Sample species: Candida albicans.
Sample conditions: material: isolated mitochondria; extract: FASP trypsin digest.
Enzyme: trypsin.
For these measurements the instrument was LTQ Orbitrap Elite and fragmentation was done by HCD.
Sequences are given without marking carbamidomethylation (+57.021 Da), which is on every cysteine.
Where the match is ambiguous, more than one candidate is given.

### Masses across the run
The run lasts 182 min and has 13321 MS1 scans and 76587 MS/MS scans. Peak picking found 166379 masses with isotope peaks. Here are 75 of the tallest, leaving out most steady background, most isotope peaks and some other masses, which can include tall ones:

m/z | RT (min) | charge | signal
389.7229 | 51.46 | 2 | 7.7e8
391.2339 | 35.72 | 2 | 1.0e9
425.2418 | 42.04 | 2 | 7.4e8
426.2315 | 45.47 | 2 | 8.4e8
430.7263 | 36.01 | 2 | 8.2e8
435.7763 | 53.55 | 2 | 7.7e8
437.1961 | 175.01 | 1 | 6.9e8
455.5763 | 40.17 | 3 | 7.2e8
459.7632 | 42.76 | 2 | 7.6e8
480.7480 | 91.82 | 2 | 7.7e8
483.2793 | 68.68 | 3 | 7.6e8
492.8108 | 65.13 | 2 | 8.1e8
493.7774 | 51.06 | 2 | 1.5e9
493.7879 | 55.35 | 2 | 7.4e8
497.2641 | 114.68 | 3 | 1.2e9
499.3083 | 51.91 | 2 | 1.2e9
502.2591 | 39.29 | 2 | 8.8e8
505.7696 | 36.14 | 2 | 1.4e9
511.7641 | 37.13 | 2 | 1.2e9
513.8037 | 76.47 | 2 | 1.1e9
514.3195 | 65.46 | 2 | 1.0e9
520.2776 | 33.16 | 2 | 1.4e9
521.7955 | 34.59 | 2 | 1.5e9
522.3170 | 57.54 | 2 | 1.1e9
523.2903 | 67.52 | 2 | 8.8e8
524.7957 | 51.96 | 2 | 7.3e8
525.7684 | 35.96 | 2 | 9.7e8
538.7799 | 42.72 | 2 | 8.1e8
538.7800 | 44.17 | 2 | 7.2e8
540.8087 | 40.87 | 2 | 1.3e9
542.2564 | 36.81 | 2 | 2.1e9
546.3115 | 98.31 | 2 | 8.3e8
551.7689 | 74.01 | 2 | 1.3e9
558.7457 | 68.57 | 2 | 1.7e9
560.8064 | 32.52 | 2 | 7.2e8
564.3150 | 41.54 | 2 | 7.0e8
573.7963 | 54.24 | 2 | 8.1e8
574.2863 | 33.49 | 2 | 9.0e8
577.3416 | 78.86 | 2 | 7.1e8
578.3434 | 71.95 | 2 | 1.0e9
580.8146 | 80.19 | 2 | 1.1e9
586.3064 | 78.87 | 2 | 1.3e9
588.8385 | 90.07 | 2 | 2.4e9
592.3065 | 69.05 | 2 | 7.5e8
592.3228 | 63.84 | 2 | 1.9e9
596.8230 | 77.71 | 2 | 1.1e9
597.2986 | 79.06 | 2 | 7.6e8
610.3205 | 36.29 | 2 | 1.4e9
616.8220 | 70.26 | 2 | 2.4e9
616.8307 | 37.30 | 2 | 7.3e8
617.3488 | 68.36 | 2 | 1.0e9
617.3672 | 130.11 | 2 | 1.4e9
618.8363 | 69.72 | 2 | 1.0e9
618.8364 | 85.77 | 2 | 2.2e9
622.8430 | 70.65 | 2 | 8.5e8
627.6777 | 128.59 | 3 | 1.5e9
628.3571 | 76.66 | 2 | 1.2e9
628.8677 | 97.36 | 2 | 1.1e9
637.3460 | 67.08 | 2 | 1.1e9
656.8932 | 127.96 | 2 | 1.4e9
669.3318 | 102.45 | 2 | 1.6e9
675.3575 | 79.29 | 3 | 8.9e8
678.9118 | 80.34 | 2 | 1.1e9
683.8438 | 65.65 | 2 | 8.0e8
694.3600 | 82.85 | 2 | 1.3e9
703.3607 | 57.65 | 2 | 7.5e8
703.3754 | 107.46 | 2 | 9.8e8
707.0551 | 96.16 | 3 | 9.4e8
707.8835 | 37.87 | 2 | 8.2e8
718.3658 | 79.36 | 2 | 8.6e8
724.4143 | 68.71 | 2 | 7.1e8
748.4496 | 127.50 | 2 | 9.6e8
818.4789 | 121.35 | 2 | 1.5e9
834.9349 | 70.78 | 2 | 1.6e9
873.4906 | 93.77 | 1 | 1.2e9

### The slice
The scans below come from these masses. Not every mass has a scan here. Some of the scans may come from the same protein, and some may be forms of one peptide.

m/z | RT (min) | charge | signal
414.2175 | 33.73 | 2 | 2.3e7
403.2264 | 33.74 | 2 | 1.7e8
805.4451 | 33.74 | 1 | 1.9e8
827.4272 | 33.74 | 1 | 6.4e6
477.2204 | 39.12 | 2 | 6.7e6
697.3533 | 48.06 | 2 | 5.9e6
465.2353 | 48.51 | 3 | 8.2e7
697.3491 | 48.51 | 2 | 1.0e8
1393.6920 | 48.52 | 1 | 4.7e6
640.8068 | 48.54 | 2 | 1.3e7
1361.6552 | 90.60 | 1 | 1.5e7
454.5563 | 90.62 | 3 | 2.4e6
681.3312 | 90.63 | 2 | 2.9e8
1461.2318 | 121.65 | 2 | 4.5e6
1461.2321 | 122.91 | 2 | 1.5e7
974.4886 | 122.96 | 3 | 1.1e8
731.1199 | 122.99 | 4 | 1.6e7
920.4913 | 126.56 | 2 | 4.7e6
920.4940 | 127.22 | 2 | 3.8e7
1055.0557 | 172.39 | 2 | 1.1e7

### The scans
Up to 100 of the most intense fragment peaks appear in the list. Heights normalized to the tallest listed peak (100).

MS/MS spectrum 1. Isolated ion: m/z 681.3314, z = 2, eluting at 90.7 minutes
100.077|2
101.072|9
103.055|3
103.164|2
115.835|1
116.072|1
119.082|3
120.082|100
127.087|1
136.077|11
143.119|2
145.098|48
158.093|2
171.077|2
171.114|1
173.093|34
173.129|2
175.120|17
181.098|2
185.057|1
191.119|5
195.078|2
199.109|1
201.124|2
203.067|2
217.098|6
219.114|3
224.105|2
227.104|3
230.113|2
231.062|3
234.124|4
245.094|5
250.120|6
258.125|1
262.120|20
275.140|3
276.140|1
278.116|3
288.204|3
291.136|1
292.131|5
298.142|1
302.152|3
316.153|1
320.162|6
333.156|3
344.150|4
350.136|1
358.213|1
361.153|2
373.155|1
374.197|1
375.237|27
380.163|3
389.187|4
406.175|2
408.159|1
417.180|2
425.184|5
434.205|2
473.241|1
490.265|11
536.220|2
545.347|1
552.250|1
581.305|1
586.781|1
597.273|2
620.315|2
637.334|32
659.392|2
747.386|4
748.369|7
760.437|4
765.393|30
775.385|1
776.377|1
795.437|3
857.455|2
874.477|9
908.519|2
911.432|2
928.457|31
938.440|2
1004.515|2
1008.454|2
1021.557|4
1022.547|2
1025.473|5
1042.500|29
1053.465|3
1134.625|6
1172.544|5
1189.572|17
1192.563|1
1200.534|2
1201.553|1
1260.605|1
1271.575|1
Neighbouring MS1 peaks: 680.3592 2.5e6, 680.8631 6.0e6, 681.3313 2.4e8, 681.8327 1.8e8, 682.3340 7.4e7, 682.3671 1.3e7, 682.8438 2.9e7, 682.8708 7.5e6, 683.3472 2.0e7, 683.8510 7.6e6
Annotated peaks: Q immonium 101.07, F immonium 120.08, Y immonium 136.08, a_2 145.10, y_1-NH3 158.09, b_2 173.09, internal SI-CO 173.13, y_1 175.12, internal DS-H2O 185.06, internal AF-CO 191.12, internal SI 201.12, internal DS 203.07, internal AF 219.11, internal FN-CO 234.12, internal NY-CO 250.12, internal FN 262.12, internal NY 278.12, y_2 288.20, internal YQ 292.13, internal DSI-H2O 298.14, b_3-H2O 302.15, internal DSI 316.15, b_3 320.16, internal AFN 333.16, internal FDS 350.14, y_3-NH3 358.21, y_6-H2O++ 374.20, y_3 375.24, internal NYQ 406.18, b_4-NH3 417.18, internal FNY 425.18, b_4 434.21, y_4-NH3 473.24, y_4 490.27, y_9-NH3++ 586.78, b_5 597.27, y_5 637.33, y_6-H2O 747.39, y_6-NH3 748.37, y_6 765.39, y_7-NH3 911.43, y_7 928.46, y_8-NH3 1025.47, y_8 1042.50, y_9-NH3 1172.54, y_9 1189.57, y_10 1260.61
Peptide call: TAFNYQFDSIR
ID confidence: 0.99

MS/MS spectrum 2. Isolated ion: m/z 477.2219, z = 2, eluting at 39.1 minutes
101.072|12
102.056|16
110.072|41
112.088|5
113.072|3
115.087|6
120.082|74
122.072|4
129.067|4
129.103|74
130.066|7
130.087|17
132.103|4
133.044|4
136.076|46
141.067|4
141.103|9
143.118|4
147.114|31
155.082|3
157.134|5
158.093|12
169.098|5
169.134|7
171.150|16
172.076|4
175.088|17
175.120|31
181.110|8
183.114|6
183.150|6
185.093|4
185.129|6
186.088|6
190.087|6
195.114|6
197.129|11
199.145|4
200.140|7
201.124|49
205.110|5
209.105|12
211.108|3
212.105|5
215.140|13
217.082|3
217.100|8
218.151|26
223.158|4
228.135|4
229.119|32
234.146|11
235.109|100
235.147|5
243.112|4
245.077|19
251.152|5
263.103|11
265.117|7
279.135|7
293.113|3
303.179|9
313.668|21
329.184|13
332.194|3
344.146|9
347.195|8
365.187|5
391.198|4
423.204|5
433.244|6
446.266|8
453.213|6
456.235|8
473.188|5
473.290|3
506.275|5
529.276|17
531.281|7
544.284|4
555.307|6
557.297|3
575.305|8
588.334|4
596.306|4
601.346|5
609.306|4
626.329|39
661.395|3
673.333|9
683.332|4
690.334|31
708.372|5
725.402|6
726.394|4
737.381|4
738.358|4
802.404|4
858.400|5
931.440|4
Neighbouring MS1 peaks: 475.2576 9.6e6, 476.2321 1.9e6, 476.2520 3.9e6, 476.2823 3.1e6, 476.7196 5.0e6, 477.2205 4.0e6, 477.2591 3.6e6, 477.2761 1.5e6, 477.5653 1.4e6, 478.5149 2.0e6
Annotated peaks: E immonium 102.06, F immonium 120.08, y_1-H2O 129.10, y_1-NH3 130.09, y_1 147.11, y_2-H2O 200.14, y_2-NH3 201.12, y_2 218.15, a_2 235.11, b_2 263.10, y_3-H2O 329.18, internal DEV 344.15, y_3 347.20, y_4 446.27, internal DEVE 473.19, y_5-H2O 557.30, y_5 575.31, y_6 690.33
Peptide call: DFDEVEAK picked at isotope +1
ID confidence: 0.99

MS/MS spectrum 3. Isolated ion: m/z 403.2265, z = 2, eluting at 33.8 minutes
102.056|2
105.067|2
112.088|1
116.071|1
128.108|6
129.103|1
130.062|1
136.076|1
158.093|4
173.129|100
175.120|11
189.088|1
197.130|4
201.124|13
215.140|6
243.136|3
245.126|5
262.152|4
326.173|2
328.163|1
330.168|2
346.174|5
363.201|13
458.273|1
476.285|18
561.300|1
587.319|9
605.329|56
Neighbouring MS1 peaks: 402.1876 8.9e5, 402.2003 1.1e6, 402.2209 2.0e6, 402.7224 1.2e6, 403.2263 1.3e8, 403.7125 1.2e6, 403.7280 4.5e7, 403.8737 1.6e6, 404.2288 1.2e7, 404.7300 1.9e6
Annotated peaks: E immonium 102.06, R-NH3 immonium 112.09, y_1-NH3 158.09, a_2 173.13, y_1 175.12, internal TS 189.09, internal IT-H2O 197.13, b_2 201.12, internal IT 215.14, internal IE 243.14, y_2-NH3 245.13, y_2 262.15, b_3 330.17, y_3-NH3 346.17, y_3 363.20, y_4-H2O 458.27, y_4 476.29, y_5-H2O 587.32, y_5 605.33
Peptide call: SIEITSR
ID confidence: 0.85

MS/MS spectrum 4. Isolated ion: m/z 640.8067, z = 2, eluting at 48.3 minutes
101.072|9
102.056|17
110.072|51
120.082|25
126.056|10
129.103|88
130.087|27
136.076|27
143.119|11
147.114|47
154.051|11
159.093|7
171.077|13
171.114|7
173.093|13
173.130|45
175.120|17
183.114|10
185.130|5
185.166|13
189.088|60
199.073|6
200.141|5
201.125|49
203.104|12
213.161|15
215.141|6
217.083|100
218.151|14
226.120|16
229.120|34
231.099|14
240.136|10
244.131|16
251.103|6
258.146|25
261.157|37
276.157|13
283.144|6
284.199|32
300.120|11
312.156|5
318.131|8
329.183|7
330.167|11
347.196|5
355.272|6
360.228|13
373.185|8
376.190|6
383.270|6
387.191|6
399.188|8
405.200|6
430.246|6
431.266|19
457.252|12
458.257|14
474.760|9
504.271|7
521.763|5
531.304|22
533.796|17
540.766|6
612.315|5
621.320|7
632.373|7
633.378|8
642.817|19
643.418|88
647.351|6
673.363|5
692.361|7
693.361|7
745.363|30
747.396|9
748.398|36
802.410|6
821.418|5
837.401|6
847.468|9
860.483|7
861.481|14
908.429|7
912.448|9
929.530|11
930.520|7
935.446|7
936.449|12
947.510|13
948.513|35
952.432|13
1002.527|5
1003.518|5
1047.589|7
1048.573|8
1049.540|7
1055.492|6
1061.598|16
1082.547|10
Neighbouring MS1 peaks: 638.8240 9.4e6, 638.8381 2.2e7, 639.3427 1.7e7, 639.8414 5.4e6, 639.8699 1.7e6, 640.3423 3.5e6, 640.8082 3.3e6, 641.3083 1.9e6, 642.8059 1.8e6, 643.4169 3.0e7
Annotated peaks: E immonium 102.06, F immonium 120.08, y_1-H2O 129.10, y_1-NH3 130.09, y_1 147.11, a_2 173.09, y_2-H2O 200.14, y_2-NH3 201.13, y_2 218.15, b_3-NH3 312.16, b_3 329.18, y_3-NH3 330.17, y_3 347.20, y_9++ 540.77, y_7 837.40, y_8 952.43
Peptide call: AEKDFDEVEAK
ID confidence: 0.85

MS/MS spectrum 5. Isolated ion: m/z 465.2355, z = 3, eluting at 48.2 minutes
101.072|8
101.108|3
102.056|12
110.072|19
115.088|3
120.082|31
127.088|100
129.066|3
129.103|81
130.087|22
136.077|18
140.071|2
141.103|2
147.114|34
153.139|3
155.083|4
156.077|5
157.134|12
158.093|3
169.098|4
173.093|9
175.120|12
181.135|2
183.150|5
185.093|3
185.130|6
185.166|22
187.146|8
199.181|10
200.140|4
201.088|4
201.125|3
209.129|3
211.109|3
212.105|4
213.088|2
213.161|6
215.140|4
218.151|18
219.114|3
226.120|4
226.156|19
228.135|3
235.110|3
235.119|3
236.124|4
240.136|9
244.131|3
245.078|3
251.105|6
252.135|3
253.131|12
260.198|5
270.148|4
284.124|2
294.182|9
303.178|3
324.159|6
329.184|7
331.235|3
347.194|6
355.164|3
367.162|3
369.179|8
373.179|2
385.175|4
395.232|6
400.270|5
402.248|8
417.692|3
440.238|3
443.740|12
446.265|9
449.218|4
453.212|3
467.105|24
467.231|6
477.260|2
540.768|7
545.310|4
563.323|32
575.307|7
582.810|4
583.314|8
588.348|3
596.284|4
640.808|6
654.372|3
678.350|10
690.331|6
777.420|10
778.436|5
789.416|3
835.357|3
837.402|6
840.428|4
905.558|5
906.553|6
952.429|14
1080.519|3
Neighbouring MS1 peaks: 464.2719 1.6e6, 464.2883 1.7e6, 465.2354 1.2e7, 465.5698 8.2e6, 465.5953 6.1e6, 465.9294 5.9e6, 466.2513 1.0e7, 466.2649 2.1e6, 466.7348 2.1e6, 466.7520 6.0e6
Compared with scan 4, this peptide measures about 113.09 Da heavier. Shared peaks include scan 4's y_1, y_2, y_3, y_7, y_8 and y_9++.
Annotated peaks: K immonium 101.11, E immonium 102.06, F immonium 120.08, y_1-H2O 129.10, y_1-NH3 130.09, y_1 147.11, a_2 157.13, b_2 185.13, y_2-H2O 200.14, y_2-NH3 201.13, y_2 218.15, b_5-H2O++ 270.15, y_3-H2O 329.18, y_3 347.19, y_4 446.27, y_9++ 540.77, y_5 575.31, y_10-H2O++ 596.28, y_11++ 640.81, y_6 690.33, y_7 837.40, y_8 952.43, y_9 1080.52
Peptide call: IAEKDFDEVEAK
ID confidence: 0.99

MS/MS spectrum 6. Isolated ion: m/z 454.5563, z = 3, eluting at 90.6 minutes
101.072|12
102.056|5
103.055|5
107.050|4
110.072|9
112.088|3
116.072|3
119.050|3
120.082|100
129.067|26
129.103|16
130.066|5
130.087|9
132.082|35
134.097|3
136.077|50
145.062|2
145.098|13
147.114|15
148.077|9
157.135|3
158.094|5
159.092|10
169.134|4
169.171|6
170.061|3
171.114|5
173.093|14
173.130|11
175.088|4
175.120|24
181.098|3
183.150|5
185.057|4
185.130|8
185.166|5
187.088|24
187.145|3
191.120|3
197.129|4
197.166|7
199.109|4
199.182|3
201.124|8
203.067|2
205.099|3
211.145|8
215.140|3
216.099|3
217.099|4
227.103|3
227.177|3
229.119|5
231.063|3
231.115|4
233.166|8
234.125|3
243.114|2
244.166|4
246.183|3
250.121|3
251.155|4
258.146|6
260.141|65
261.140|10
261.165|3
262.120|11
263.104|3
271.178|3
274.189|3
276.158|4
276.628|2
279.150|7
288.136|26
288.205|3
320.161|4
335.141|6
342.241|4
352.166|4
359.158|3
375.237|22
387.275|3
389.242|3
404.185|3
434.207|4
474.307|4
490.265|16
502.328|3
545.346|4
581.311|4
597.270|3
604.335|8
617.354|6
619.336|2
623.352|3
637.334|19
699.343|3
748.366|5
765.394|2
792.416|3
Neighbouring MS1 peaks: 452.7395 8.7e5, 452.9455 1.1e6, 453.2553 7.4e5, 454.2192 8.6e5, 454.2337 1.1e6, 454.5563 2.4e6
Same neutral mass as scan 1, in a different charge state and at about the same time. The peaks in common include that scan's b_4, b_5, y_1, y_2, y_3, y_4, y_5 and y_6.
Annotated peaks: Q immonium 101.07, R-NH3 immonium 112.09, F immonium 120.08, Y immonium 136.08, a_2 145.10, y_1-NH3 158.09, b_2 173.09, y_1 175.12, y_2-NH3 271.18, y_2 288.21, b_3 320.16, y_3 375.24, b_4 434.21, y_4 490.27, b_5 597.27, y_5 637.33, y_6-NH3 748.37, y_6 765.39
Peptide call: TAFNYQFDSIR
ID confidence: 0.99

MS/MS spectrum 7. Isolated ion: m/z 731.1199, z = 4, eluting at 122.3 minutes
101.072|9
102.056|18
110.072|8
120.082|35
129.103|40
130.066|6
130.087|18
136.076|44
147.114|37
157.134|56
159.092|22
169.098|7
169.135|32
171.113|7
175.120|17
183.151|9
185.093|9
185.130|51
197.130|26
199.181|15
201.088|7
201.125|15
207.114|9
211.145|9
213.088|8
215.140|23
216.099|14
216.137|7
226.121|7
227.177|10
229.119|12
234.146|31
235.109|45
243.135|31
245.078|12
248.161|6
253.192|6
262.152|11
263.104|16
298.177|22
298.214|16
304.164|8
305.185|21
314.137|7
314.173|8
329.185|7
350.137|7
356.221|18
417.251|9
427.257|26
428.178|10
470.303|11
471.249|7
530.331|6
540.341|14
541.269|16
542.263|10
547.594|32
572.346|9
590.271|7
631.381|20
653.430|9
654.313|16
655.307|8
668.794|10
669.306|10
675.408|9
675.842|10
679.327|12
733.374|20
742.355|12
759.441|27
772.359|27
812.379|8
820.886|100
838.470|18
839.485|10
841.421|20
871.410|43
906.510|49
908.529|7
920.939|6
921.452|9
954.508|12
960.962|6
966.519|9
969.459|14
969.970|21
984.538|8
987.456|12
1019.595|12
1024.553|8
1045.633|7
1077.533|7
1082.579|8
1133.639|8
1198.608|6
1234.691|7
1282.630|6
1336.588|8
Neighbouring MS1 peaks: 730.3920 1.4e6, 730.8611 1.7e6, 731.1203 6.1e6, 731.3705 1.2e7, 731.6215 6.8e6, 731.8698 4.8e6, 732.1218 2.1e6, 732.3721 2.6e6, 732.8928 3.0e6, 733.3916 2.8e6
Annotated peaks: E immonium 102.06, y_1-H2O 129.10, y_1-NH3 130.09, Y immonium 136.08, y_1 147.11, a_2 157.13, b_2 185.13, y_2-H2O 216.14, y_2 234.15, internal PVT 298.18, b_3 298.21, y_3 305.19, internal ESP 314.14, internal AYD 350.14, internal LLE 356.22, b_4 427.26, internal ELLD 471.25, b_5 540.34, y_15+++ 547.59, b_6 653.43, y_6 654.31, y_12++ 679.33, y_14++ 772.36, y_15-NH3++ 812.38, y_15++ 820.89, y_16++ 871.41, y_17++ 920.94, y_18-NH3++ 960.96, b_9-H2O 966.52, b_9 984.54
Peptide call: ALLELLDESPVTPGETRPAYDGYEASK
ID confidence: 0.99

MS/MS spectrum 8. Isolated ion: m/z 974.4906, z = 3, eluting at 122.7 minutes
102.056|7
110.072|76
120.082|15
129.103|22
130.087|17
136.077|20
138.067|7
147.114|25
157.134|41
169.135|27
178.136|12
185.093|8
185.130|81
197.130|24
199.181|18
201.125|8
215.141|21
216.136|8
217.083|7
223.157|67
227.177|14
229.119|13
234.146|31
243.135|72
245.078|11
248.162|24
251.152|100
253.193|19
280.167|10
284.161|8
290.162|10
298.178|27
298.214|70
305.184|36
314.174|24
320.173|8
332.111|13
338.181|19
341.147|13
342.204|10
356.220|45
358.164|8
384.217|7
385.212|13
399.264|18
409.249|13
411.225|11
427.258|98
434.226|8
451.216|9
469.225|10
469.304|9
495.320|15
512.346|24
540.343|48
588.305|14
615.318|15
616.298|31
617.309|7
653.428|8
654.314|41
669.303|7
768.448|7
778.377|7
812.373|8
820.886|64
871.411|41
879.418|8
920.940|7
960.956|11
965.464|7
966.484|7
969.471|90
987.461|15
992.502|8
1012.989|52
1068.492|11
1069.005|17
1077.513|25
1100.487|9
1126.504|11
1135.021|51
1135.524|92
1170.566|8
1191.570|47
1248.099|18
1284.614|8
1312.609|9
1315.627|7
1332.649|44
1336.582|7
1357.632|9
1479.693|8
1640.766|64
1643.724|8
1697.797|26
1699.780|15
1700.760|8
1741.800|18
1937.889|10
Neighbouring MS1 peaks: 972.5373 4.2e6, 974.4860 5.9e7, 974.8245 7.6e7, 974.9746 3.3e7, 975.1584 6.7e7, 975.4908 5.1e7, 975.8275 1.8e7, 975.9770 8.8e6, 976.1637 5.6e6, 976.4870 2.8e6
The same neutral mass as scan 7, at another charge and at about the same time. Shared peaks include scan 7's b_6, y_1, y_2, y_3, y_6, y_15++, y_16++ and y_17++.
Annotated peaks: E immonium 102.06, y_1-H2O 129.10, y_1-NH3 130.09, Y immonium 136.08, y_1 147.11, a_2 157.13, internal PV-CO 169.14, internal SP 185.09, b_2 185.13, internal PV 197.13, internal LL-CO 199.18, internal VT 201.13, internal LE-CO 215.14, y_2-H2O 216.14, internal ES 217.08, internal LL 227.18, internal LD 229.12, y_2 234.15, internal LE 243.14, internal DE 245.08, internal PVT-H2O 280.17, internal SPV 284.16, internal PVT 298.18, b_3 298.21, y_3 305.18, internal DES 332.11, internal LLD 342.20, internal LLE 356.22, internal LDE 358.16, internal SPVT 385.21, a_4 399.26, b_4-H2O 409.25, b_4 427.26, y_4 434.23, internal LLEL 469.30, a_5 512.35, b_5 540.34, b_6 653.43, y_6 654.31, b_7 768.45, y_15-NH3++ 812.37, y_15++ 820.89, y_16++ 871.41, y_17++ 920.94, y_18-NH3++ 960.96, y_18++ 969.47, y_19++ 1012.99, y_20-NH3++ 1069.01, y_20++ 1077.51, y_10 1100.49, y_21-NH3++ 1126.50, y_21++ 1135.02, y_21++ M+1 1135.52, y_22++ 1191.57, y_23++ 1248.10, y_15 1640.77, y_16 1741.80
Peptide call: ALLELLDESPVTPGETRPAYDGYEASK
ID confidence: 0.99

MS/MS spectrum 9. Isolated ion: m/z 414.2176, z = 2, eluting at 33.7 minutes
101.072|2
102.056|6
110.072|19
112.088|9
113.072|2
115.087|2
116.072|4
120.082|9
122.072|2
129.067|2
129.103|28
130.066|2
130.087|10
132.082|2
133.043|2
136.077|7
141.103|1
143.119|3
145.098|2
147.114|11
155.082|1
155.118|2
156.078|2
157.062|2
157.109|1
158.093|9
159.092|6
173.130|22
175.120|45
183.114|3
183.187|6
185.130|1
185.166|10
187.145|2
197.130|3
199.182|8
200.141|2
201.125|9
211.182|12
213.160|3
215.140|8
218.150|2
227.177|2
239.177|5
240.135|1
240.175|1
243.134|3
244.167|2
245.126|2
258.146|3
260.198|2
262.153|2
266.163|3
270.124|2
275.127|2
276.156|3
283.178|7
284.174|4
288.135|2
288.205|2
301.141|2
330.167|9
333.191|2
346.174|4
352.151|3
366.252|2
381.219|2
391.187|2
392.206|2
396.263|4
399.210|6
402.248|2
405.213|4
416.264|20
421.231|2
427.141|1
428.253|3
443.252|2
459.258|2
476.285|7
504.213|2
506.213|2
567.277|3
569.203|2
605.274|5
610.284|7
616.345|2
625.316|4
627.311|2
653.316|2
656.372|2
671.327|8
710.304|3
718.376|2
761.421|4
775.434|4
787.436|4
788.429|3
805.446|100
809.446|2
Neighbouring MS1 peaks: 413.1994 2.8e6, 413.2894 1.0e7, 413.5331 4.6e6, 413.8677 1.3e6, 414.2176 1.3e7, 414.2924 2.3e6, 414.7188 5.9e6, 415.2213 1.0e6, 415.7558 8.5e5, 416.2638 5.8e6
Compared with scan 3, the neutral mass is about 21.98 Da heavier. Shared peaks include scan 3's b_2, y_1, y_2 and y_4. Moved by the same mass: scan 3's b_3 to 352.15, y_5 to 627.31.
Annotated peaks: R-NH3 immonium 112.09, y_1-H2O 157.11, y_1-NH3 158.09, a_2 173.13, y_1 175.12, b_2-H2O 183.11, b_2 201.13, y_2-NH3 245.13, y_2 262.15, y_3-NH3 346.17, b_3 352.15, prec-H2O++ 405.21, y_4-NH3 459.26, y_4 476.29, y_5-NH3 610.28, a_6 625.32, y_5 627.31, b_6 653.32
Peptide call: SIEITSR with a sodium ion in place of a proton (+21.982 Da); the site is not settled
ID confidence: 0.90

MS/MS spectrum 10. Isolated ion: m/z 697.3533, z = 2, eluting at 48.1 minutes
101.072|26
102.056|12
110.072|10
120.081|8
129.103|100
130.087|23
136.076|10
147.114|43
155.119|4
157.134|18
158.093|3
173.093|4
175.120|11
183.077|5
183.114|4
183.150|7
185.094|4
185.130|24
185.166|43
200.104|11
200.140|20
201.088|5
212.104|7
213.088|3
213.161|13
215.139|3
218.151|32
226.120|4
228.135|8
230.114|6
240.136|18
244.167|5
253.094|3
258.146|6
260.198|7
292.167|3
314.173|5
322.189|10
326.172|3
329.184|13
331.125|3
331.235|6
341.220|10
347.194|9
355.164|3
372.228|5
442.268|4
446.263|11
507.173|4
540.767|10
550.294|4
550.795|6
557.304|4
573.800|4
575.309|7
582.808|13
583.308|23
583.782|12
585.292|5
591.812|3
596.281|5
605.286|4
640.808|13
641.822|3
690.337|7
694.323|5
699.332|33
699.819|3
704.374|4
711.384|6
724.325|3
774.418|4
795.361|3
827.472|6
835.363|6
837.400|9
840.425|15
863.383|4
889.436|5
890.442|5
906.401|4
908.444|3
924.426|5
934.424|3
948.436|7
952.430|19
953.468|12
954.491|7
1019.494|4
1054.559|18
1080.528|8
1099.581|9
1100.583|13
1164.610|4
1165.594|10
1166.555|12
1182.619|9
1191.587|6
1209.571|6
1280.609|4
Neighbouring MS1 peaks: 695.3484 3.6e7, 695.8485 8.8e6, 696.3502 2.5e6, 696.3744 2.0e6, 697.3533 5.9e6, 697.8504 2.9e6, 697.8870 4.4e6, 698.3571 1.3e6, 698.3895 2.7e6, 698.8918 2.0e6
The same neutral mass as scan 5, in a different charge state and at about the same time. The peaks in common include scan 5's y_4, y_5, y_6, y_7, y_8, y_9, y_9++ and y_11++.
Annotated peaks: E immonium 102.06, F immonium 120.08, y_1-H2O 129.10, y_1-NH3 130.09, y_1 147.11, a_2 157.13, b_2 185.13, y_2-H2O 200.14, y_2 218.15, b_3 314.17, y_3-H2O 329.18, y_3 347.19, b_4 442.27, y_4 446.26, internal DFDE 507.17, y_9++ 540.77, y_5 575.31, y_10-H2O++ 596.28, y_10++ 605.29, y_11++ 640.81, y_6 690.34, y_7 837.40, y_8-H2O 934.42, b_8 948.44, y_8 952.43, y_9 1080.53, y_10 1209.57, y_11 1280.61
Peptide call: IAEKDFDEVEAK
ID confidence: 0.90

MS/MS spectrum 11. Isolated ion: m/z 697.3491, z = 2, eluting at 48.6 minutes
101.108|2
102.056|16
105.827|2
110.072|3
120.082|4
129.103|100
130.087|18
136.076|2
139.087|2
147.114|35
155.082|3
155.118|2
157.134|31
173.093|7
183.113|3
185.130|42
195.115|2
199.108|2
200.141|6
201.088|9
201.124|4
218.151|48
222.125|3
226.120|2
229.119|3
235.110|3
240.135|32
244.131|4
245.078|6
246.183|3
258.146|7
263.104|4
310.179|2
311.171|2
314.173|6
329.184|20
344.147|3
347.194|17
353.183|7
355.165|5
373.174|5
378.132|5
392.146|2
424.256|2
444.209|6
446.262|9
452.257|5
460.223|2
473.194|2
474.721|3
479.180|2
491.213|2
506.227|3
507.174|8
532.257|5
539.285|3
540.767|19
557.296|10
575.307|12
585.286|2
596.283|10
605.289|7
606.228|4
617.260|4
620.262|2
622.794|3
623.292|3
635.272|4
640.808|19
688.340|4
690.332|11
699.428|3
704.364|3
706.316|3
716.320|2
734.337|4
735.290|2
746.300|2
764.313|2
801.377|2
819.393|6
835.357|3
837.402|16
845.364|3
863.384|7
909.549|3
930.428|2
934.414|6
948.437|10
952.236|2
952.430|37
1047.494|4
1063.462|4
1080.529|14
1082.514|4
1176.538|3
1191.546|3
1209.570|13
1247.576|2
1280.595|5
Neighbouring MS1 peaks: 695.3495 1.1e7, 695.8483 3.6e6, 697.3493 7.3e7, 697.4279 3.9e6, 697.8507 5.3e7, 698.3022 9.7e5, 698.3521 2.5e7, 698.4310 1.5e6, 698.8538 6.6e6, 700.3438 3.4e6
Same neutral mass as scan 5, in a different charge state and at about the same time. Shared peaks include scan 5's y_4, y_5, y_6, y_7, y_8, y_9, y_9++ and y_11++.
Annotated peaks: K immonium 101.11, E immonium 102.06, F immonium 120.08, y_1-H2O 129.10, y_1-NH3 130.09, y_1 147.11, a_2 157.13, internal AE-CO 173.09, b_2 185.13, y_2-H2O 200.14, internal AE 201.09, y_2-NH3 201.12, y_2 218.15, internal EV 229.12, internal DF-CO 235.11, internal EK-H2O 240.14, internal KD 244.13, internal DE 245.08, internal EK 258.15, internal DF 263.10, b_3 314.17, y_3-H2O 329.18, internal DEV 344.15, y_3 347.19, internal EKD-H2O 355.17, internal EKD 373.17, internal DFD 378.13, internal FDE 392.15, b_4-H2O 424.26, internal AEKD 444.21, y_4 446.26, b_8++ 474.72, internal FDEV 491.21, internal KDFD 506.23, internal DFDE 507.17, y_9-NH3++ 532.26, b_5-H2O 539.29, y_9++ 540.77, b_5 557.30, y_5 575.31, y_10-H2O++ 596.28, y_10++ 605.29, y_11++ 640.81, prec-H2O++ 688.34, y_6 690.33, b_6 704.36, b_7-H2O 801.38, b_7 819.39, y_7 837.40, b_8-H2O 930.43, y_8-H2O 934.41, b_8 948.44, y_8 952.43, y_9 1080.53, b_10 1176.54, y_10 1209.57, b_11 1247.58
Peptide call: IAEKDFDEVEAK
ID confidence: 0.99

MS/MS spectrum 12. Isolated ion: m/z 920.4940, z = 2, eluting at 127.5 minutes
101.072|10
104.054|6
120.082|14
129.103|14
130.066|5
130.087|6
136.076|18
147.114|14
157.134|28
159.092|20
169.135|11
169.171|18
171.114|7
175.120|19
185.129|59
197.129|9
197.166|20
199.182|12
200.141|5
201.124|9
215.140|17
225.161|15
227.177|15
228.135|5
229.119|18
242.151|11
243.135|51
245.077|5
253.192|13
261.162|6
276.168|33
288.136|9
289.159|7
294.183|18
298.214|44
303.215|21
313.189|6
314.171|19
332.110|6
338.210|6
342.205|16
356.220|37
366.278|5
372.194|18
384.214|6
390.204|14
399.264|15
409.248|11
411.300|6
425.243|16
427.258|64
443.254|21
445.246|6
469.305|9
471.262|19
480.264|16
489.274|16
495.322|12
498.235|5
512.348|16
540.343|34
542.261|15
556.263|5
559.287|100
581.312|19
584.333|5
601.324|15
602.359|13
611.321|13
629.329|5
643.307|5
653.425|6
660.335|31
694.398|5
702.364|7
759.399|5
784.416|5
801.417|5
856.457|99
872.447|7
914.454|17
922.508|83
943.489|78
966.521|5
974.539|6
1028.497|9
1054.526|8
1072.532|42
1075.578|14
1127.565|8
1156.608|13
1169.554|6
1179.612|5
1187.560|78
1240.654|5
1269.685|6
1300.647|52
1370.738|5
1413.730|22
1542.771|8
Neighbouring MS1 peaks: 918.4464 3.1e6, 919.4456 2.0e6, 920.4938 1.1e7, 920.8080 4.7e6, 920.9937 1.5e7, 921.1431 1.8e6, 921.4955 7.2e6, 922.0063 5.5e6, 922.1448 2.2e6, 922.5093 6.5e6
Against scan 8, this peptide measures about 1081.48 Da lighter. The peaks in common include scan 8's b_2, b_3, b_4, b_5 and b_6. Shifted by that mass: scan 8's y_15 to 559.29 (y_5 here), y_16 to 660.34 (y_6 here).
Annotated peaks: a_2 157.13, internal PV-CO 169.14, y_1 175.12, b_2 185.13, internal PV 197.13, internal LL-CO 199.18, internal VT 201.12, internal LE-CO 215.14, internal LL 227.18, internal LD 229.12, internal LE 243.14, internal DE 245.08, y_2 276.17, b_3 298.21, internal DES 332.11, internal LLE-H2O 338.21, internal LLD 342.21, internal LLE 356.22, a_4 399.26, b_4-H2O 409.25, b_4 427.26, internal LLEL 469.31, a_5 512.35, b_5 540.34, y_5-NH3 542.26, y_5 559.29, y_6-NH3 643.31, b_6 653.43, y_6 660.34, y_7 759.40, y_8 856.46, y_9 943.49, b_9-H2O 966.52, y_10-H2O 1054.53, y_10 1072.53, y_11-H2O 1169.55, y_11 1187.56, y_12 1300.65, y_13 1413.73, y_14 1542.77
Peptide call: ALLELLDESPVTPGETR
ID confidence: 0.99

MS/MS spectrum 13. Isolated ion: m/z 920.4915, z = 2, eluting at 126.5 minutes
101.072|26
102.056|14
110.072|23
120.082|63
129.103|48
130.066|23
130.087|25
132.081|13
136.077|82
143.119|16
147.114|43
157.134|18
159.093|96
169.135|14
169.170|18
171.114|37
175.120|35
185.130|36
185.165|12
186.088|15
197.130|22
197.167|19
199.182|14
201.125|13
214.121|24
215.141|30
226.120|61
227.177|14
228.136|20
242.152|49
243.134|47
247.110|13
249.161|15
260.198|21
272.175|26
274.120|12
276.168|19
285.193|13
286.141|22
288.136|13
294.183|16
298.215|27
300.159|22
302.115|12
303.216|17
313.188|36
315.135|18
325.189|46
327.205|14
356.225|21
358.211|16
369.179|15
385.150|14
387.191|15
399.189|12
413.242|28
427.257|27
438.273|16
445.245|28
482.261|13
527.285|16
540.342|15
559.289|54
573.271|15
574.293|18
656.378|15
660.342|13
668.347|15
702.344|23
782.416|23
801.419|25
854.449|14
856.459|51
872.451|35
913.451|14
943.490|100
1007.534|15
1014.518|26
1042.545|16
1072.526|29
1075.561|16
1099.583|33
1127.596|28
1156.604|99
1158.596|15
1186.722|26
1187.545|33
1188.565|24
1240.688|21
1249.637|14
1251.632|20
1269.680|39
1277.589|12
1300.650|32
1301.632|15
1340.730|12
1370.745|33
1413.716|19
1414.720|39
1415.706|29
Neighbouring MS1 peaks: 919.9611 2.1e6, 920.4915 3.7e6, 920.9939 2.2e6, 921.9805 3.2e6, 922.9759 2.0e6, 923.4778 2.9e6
Same precursor as scan 12. Recurring here: scan 12's y_2, y_5, y_6, y_8, y_9, y_10, y_12 and y_13.
Annotated peaks: E immonium 102.06, a_2 157.13, y_1 175.12, b_2 185.13, y_2 276.17, b_3 298.22, b_4 427.26, b_5 540.34, y_5 559.29, y_6 660.34, y_8 856.46, y_9 943.49, y_10 1072.53, y_12 1300.65, y_13 1413.72
Peptide call: ALLELLDESPVTPGETR
ID confidence: 0.99

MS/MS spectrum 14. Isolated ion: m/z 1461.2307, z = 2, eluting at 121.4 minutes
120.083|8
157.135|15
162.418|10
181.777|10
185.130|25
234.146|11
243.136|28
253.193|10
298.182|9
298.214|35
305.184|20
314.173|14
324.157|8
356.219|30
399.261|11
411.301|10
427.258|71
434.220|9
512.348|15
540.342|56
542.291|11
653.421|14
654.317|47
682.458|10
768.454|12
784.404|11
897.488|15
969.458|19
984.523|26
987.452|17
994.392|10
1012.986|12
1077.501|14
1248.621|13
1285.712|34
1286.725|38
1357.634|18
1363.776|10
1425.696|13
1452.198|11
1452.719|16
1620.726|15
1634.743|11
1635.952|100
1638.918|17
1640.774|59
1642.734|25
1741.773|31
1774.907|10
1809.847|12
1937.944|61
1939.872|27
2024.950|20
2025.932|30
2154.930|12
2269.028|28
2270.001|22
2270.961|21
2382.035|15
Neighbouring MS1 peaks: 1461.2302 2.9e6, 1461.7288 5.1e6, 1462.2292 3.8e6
Same neutral mass as scan 8, in a different charge state. The peaks in common include scan 8's y_3, y_4, y_6, y_15, y_16, y_18++, y_19++ and y_20++.
Annotated peaks: a_2 157.14, b_2 185.13, y_2 234.15, internal LE 243.14, b_3 298.21, y_3 305.18, internal LLE 356.22, a_4 399.26, b_4 427.26, y_4 434.22, a_5 512.35, b_5 540.34, b_6 653.42, y_6 654.32, b_7 768.45, b_8 897.49, y_18++ 969.46, b_9 984.52, y_19++ 1012.99, y_20++ 1077.50, y_12 1357.63, y_26++ 1425.70, prec-H2O++ 1452.20, prec-NH3++ 1452.72, y_15 1640.77, y_16 1741.77, y_18 1937.94, y_19 2024.95, y_21 2269.03
Peptide call: ALLELLDESPVTPGETRPAYDGYEASK
ID confidence: 0.99

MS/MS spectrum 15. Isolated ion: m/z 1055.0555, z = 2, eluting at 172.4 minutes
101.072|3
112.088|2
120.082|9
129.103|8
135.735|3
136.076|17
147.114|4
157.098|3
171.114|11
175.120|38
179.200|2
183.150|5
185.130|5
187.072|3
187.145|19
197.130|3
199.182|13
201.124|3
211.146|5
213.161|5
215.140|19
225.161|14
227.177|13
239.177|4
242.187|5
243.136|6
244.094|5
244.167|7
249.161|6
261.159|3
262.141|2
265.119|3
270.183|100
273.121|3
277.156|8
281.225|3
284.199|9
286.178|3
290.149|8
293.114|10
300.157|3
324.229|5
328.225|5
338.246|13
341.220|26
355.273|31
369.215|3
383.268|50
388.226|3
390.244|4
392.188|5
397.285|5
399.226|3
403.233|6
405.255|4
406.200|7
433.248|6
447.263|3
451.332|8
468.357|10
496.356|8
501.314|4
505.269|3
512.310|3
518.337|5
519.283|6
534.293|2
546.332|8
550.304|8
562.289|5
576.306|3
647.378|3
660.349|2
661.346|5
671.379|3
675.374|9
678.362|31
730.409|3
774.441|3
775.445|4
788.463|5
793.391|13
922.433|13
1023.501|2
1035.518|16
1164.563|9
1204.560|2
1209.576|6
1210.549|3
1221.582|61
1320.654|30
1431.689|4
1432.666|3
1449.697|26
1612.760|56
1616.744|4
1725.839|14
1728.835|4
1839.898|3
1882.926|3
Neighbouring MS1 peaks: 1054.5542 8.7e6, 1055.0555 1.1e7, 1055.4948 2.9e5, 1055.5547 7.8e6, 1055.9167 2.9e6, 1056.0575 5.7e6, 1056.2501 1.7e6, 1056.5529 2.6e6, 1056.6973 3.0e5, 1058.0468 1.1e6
Annotated peaks: Q immonium 101.07, R-NH3 immonium 112.09, F immonium 120.08, internal GV-CO 129.10, Y immonium 136.08, internal GV 157.10, b_2 171.11, y_1 175.12, internal GE 187.07, internal LI-CO 199.18, internal VL 213.16, internal EL-CO 215.14, internal LI 227.18, a_3 242.19, internal EL 243.14, internal DQ 244.09, internal IY-CO 249.16, internal YE-CO 265.12, b_3 270.18, y_2-NH3 273.12, internal IY 277.16, y_2 290.15, internal YE 293.11, internal GEL 300.16, a_4 355.27, b_4 383.27, internal LIY 390.24, internal VGEL 399.23, y_3 403.23, internal IYE 406.20, a_5 468.36, b_5 496.36, internal IYEV 505.27, internal LIYE 519.28, y_4 550.30, y_5-H2O 660.35, y_5 678.36, b_7 788.46, y_6 793.39, y_7 922.43, y_8 1035.52, y_9 1164.56, y_10-NH3 1204.56, y_10 1221.58, y_11 1320.65, y_12-H2O 1431.69, y_12-NH3 1432.67, y_12 1449.70, y_13 1612.76, y_14 1725.84
Peptide call: LGVLIYEVGELEDQFIDR picked at isotope +1
ID confidence: 0.99

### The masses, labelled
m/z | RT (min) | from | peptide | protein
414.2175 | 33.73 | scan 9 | SIEITSR with a sodium ion in place of a proton (+21.982 Da) (unlocalised) | LSP1
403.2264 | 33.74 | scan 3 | SIEITSR | LSP1
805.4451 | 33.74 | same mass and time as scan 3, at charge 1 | SIEITSR | LSP1
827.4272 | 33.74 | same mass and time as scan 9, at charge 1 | SIEITSR plus a sodium ion in place of a proton (+21.982 Da), site not determined | LSP1
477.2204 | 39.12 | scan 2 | DFDEVEAK picked at isotope +1 | LSP1
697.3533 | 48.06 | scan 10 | IAEKDFDEVEAK | LSP1
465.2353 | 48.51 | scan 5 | IAEKDFDEVEAK | LSP1
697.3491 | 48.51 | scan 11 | IAEKDFDEVEAK | LSP1
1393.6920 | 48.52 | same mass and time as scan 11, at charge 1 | IAEKDFDEVEAK | LSP1
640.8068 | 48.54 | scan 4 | AEKDFDEVEAK | LSP1
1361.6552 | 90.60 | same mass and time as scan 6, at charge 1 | TAFNYQFDSIR | LSP1
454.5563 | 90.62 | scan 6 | TAFNYQFDSIR | LSP1
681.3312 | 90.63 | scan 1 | TAFNYQFDSIR | LSP1
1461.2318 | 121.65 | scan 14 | ALLELLDESPVTPGETRPAYDGYEASK | LSP1
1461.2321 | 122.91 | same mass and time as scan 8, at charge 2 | ALLELLDESPVTPGETRPAYDGYEASK | LSP1
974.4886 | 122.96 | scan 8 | ALLELLDESPVTPGETRPAYDGYEASK | LSP1
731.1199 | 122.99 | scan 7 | ALLELLDESPVTPGETRPAYDGYEASK | LSP1
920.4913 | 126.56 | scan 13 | ALLELLDESPVTPGETR | LSP1
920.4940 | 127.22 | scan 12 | ALLELLDESPVTPGETR | LSP1
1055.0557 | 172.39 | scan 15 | LGVLIYEVGELEDQFIDR picked at isotope +1 | LSP1

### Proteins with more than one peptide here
- Scans 1, 2, 3, 4, 5, 6, 7, 8, 9, 10, 11, 12, 13, 14 and 15: 8 peptides of Lipid-binding protein (LSP1, Q59KV8). These scans cover residues 71-77, 104-121, 197-207, 222-248 and 303-314 of its 317 residues.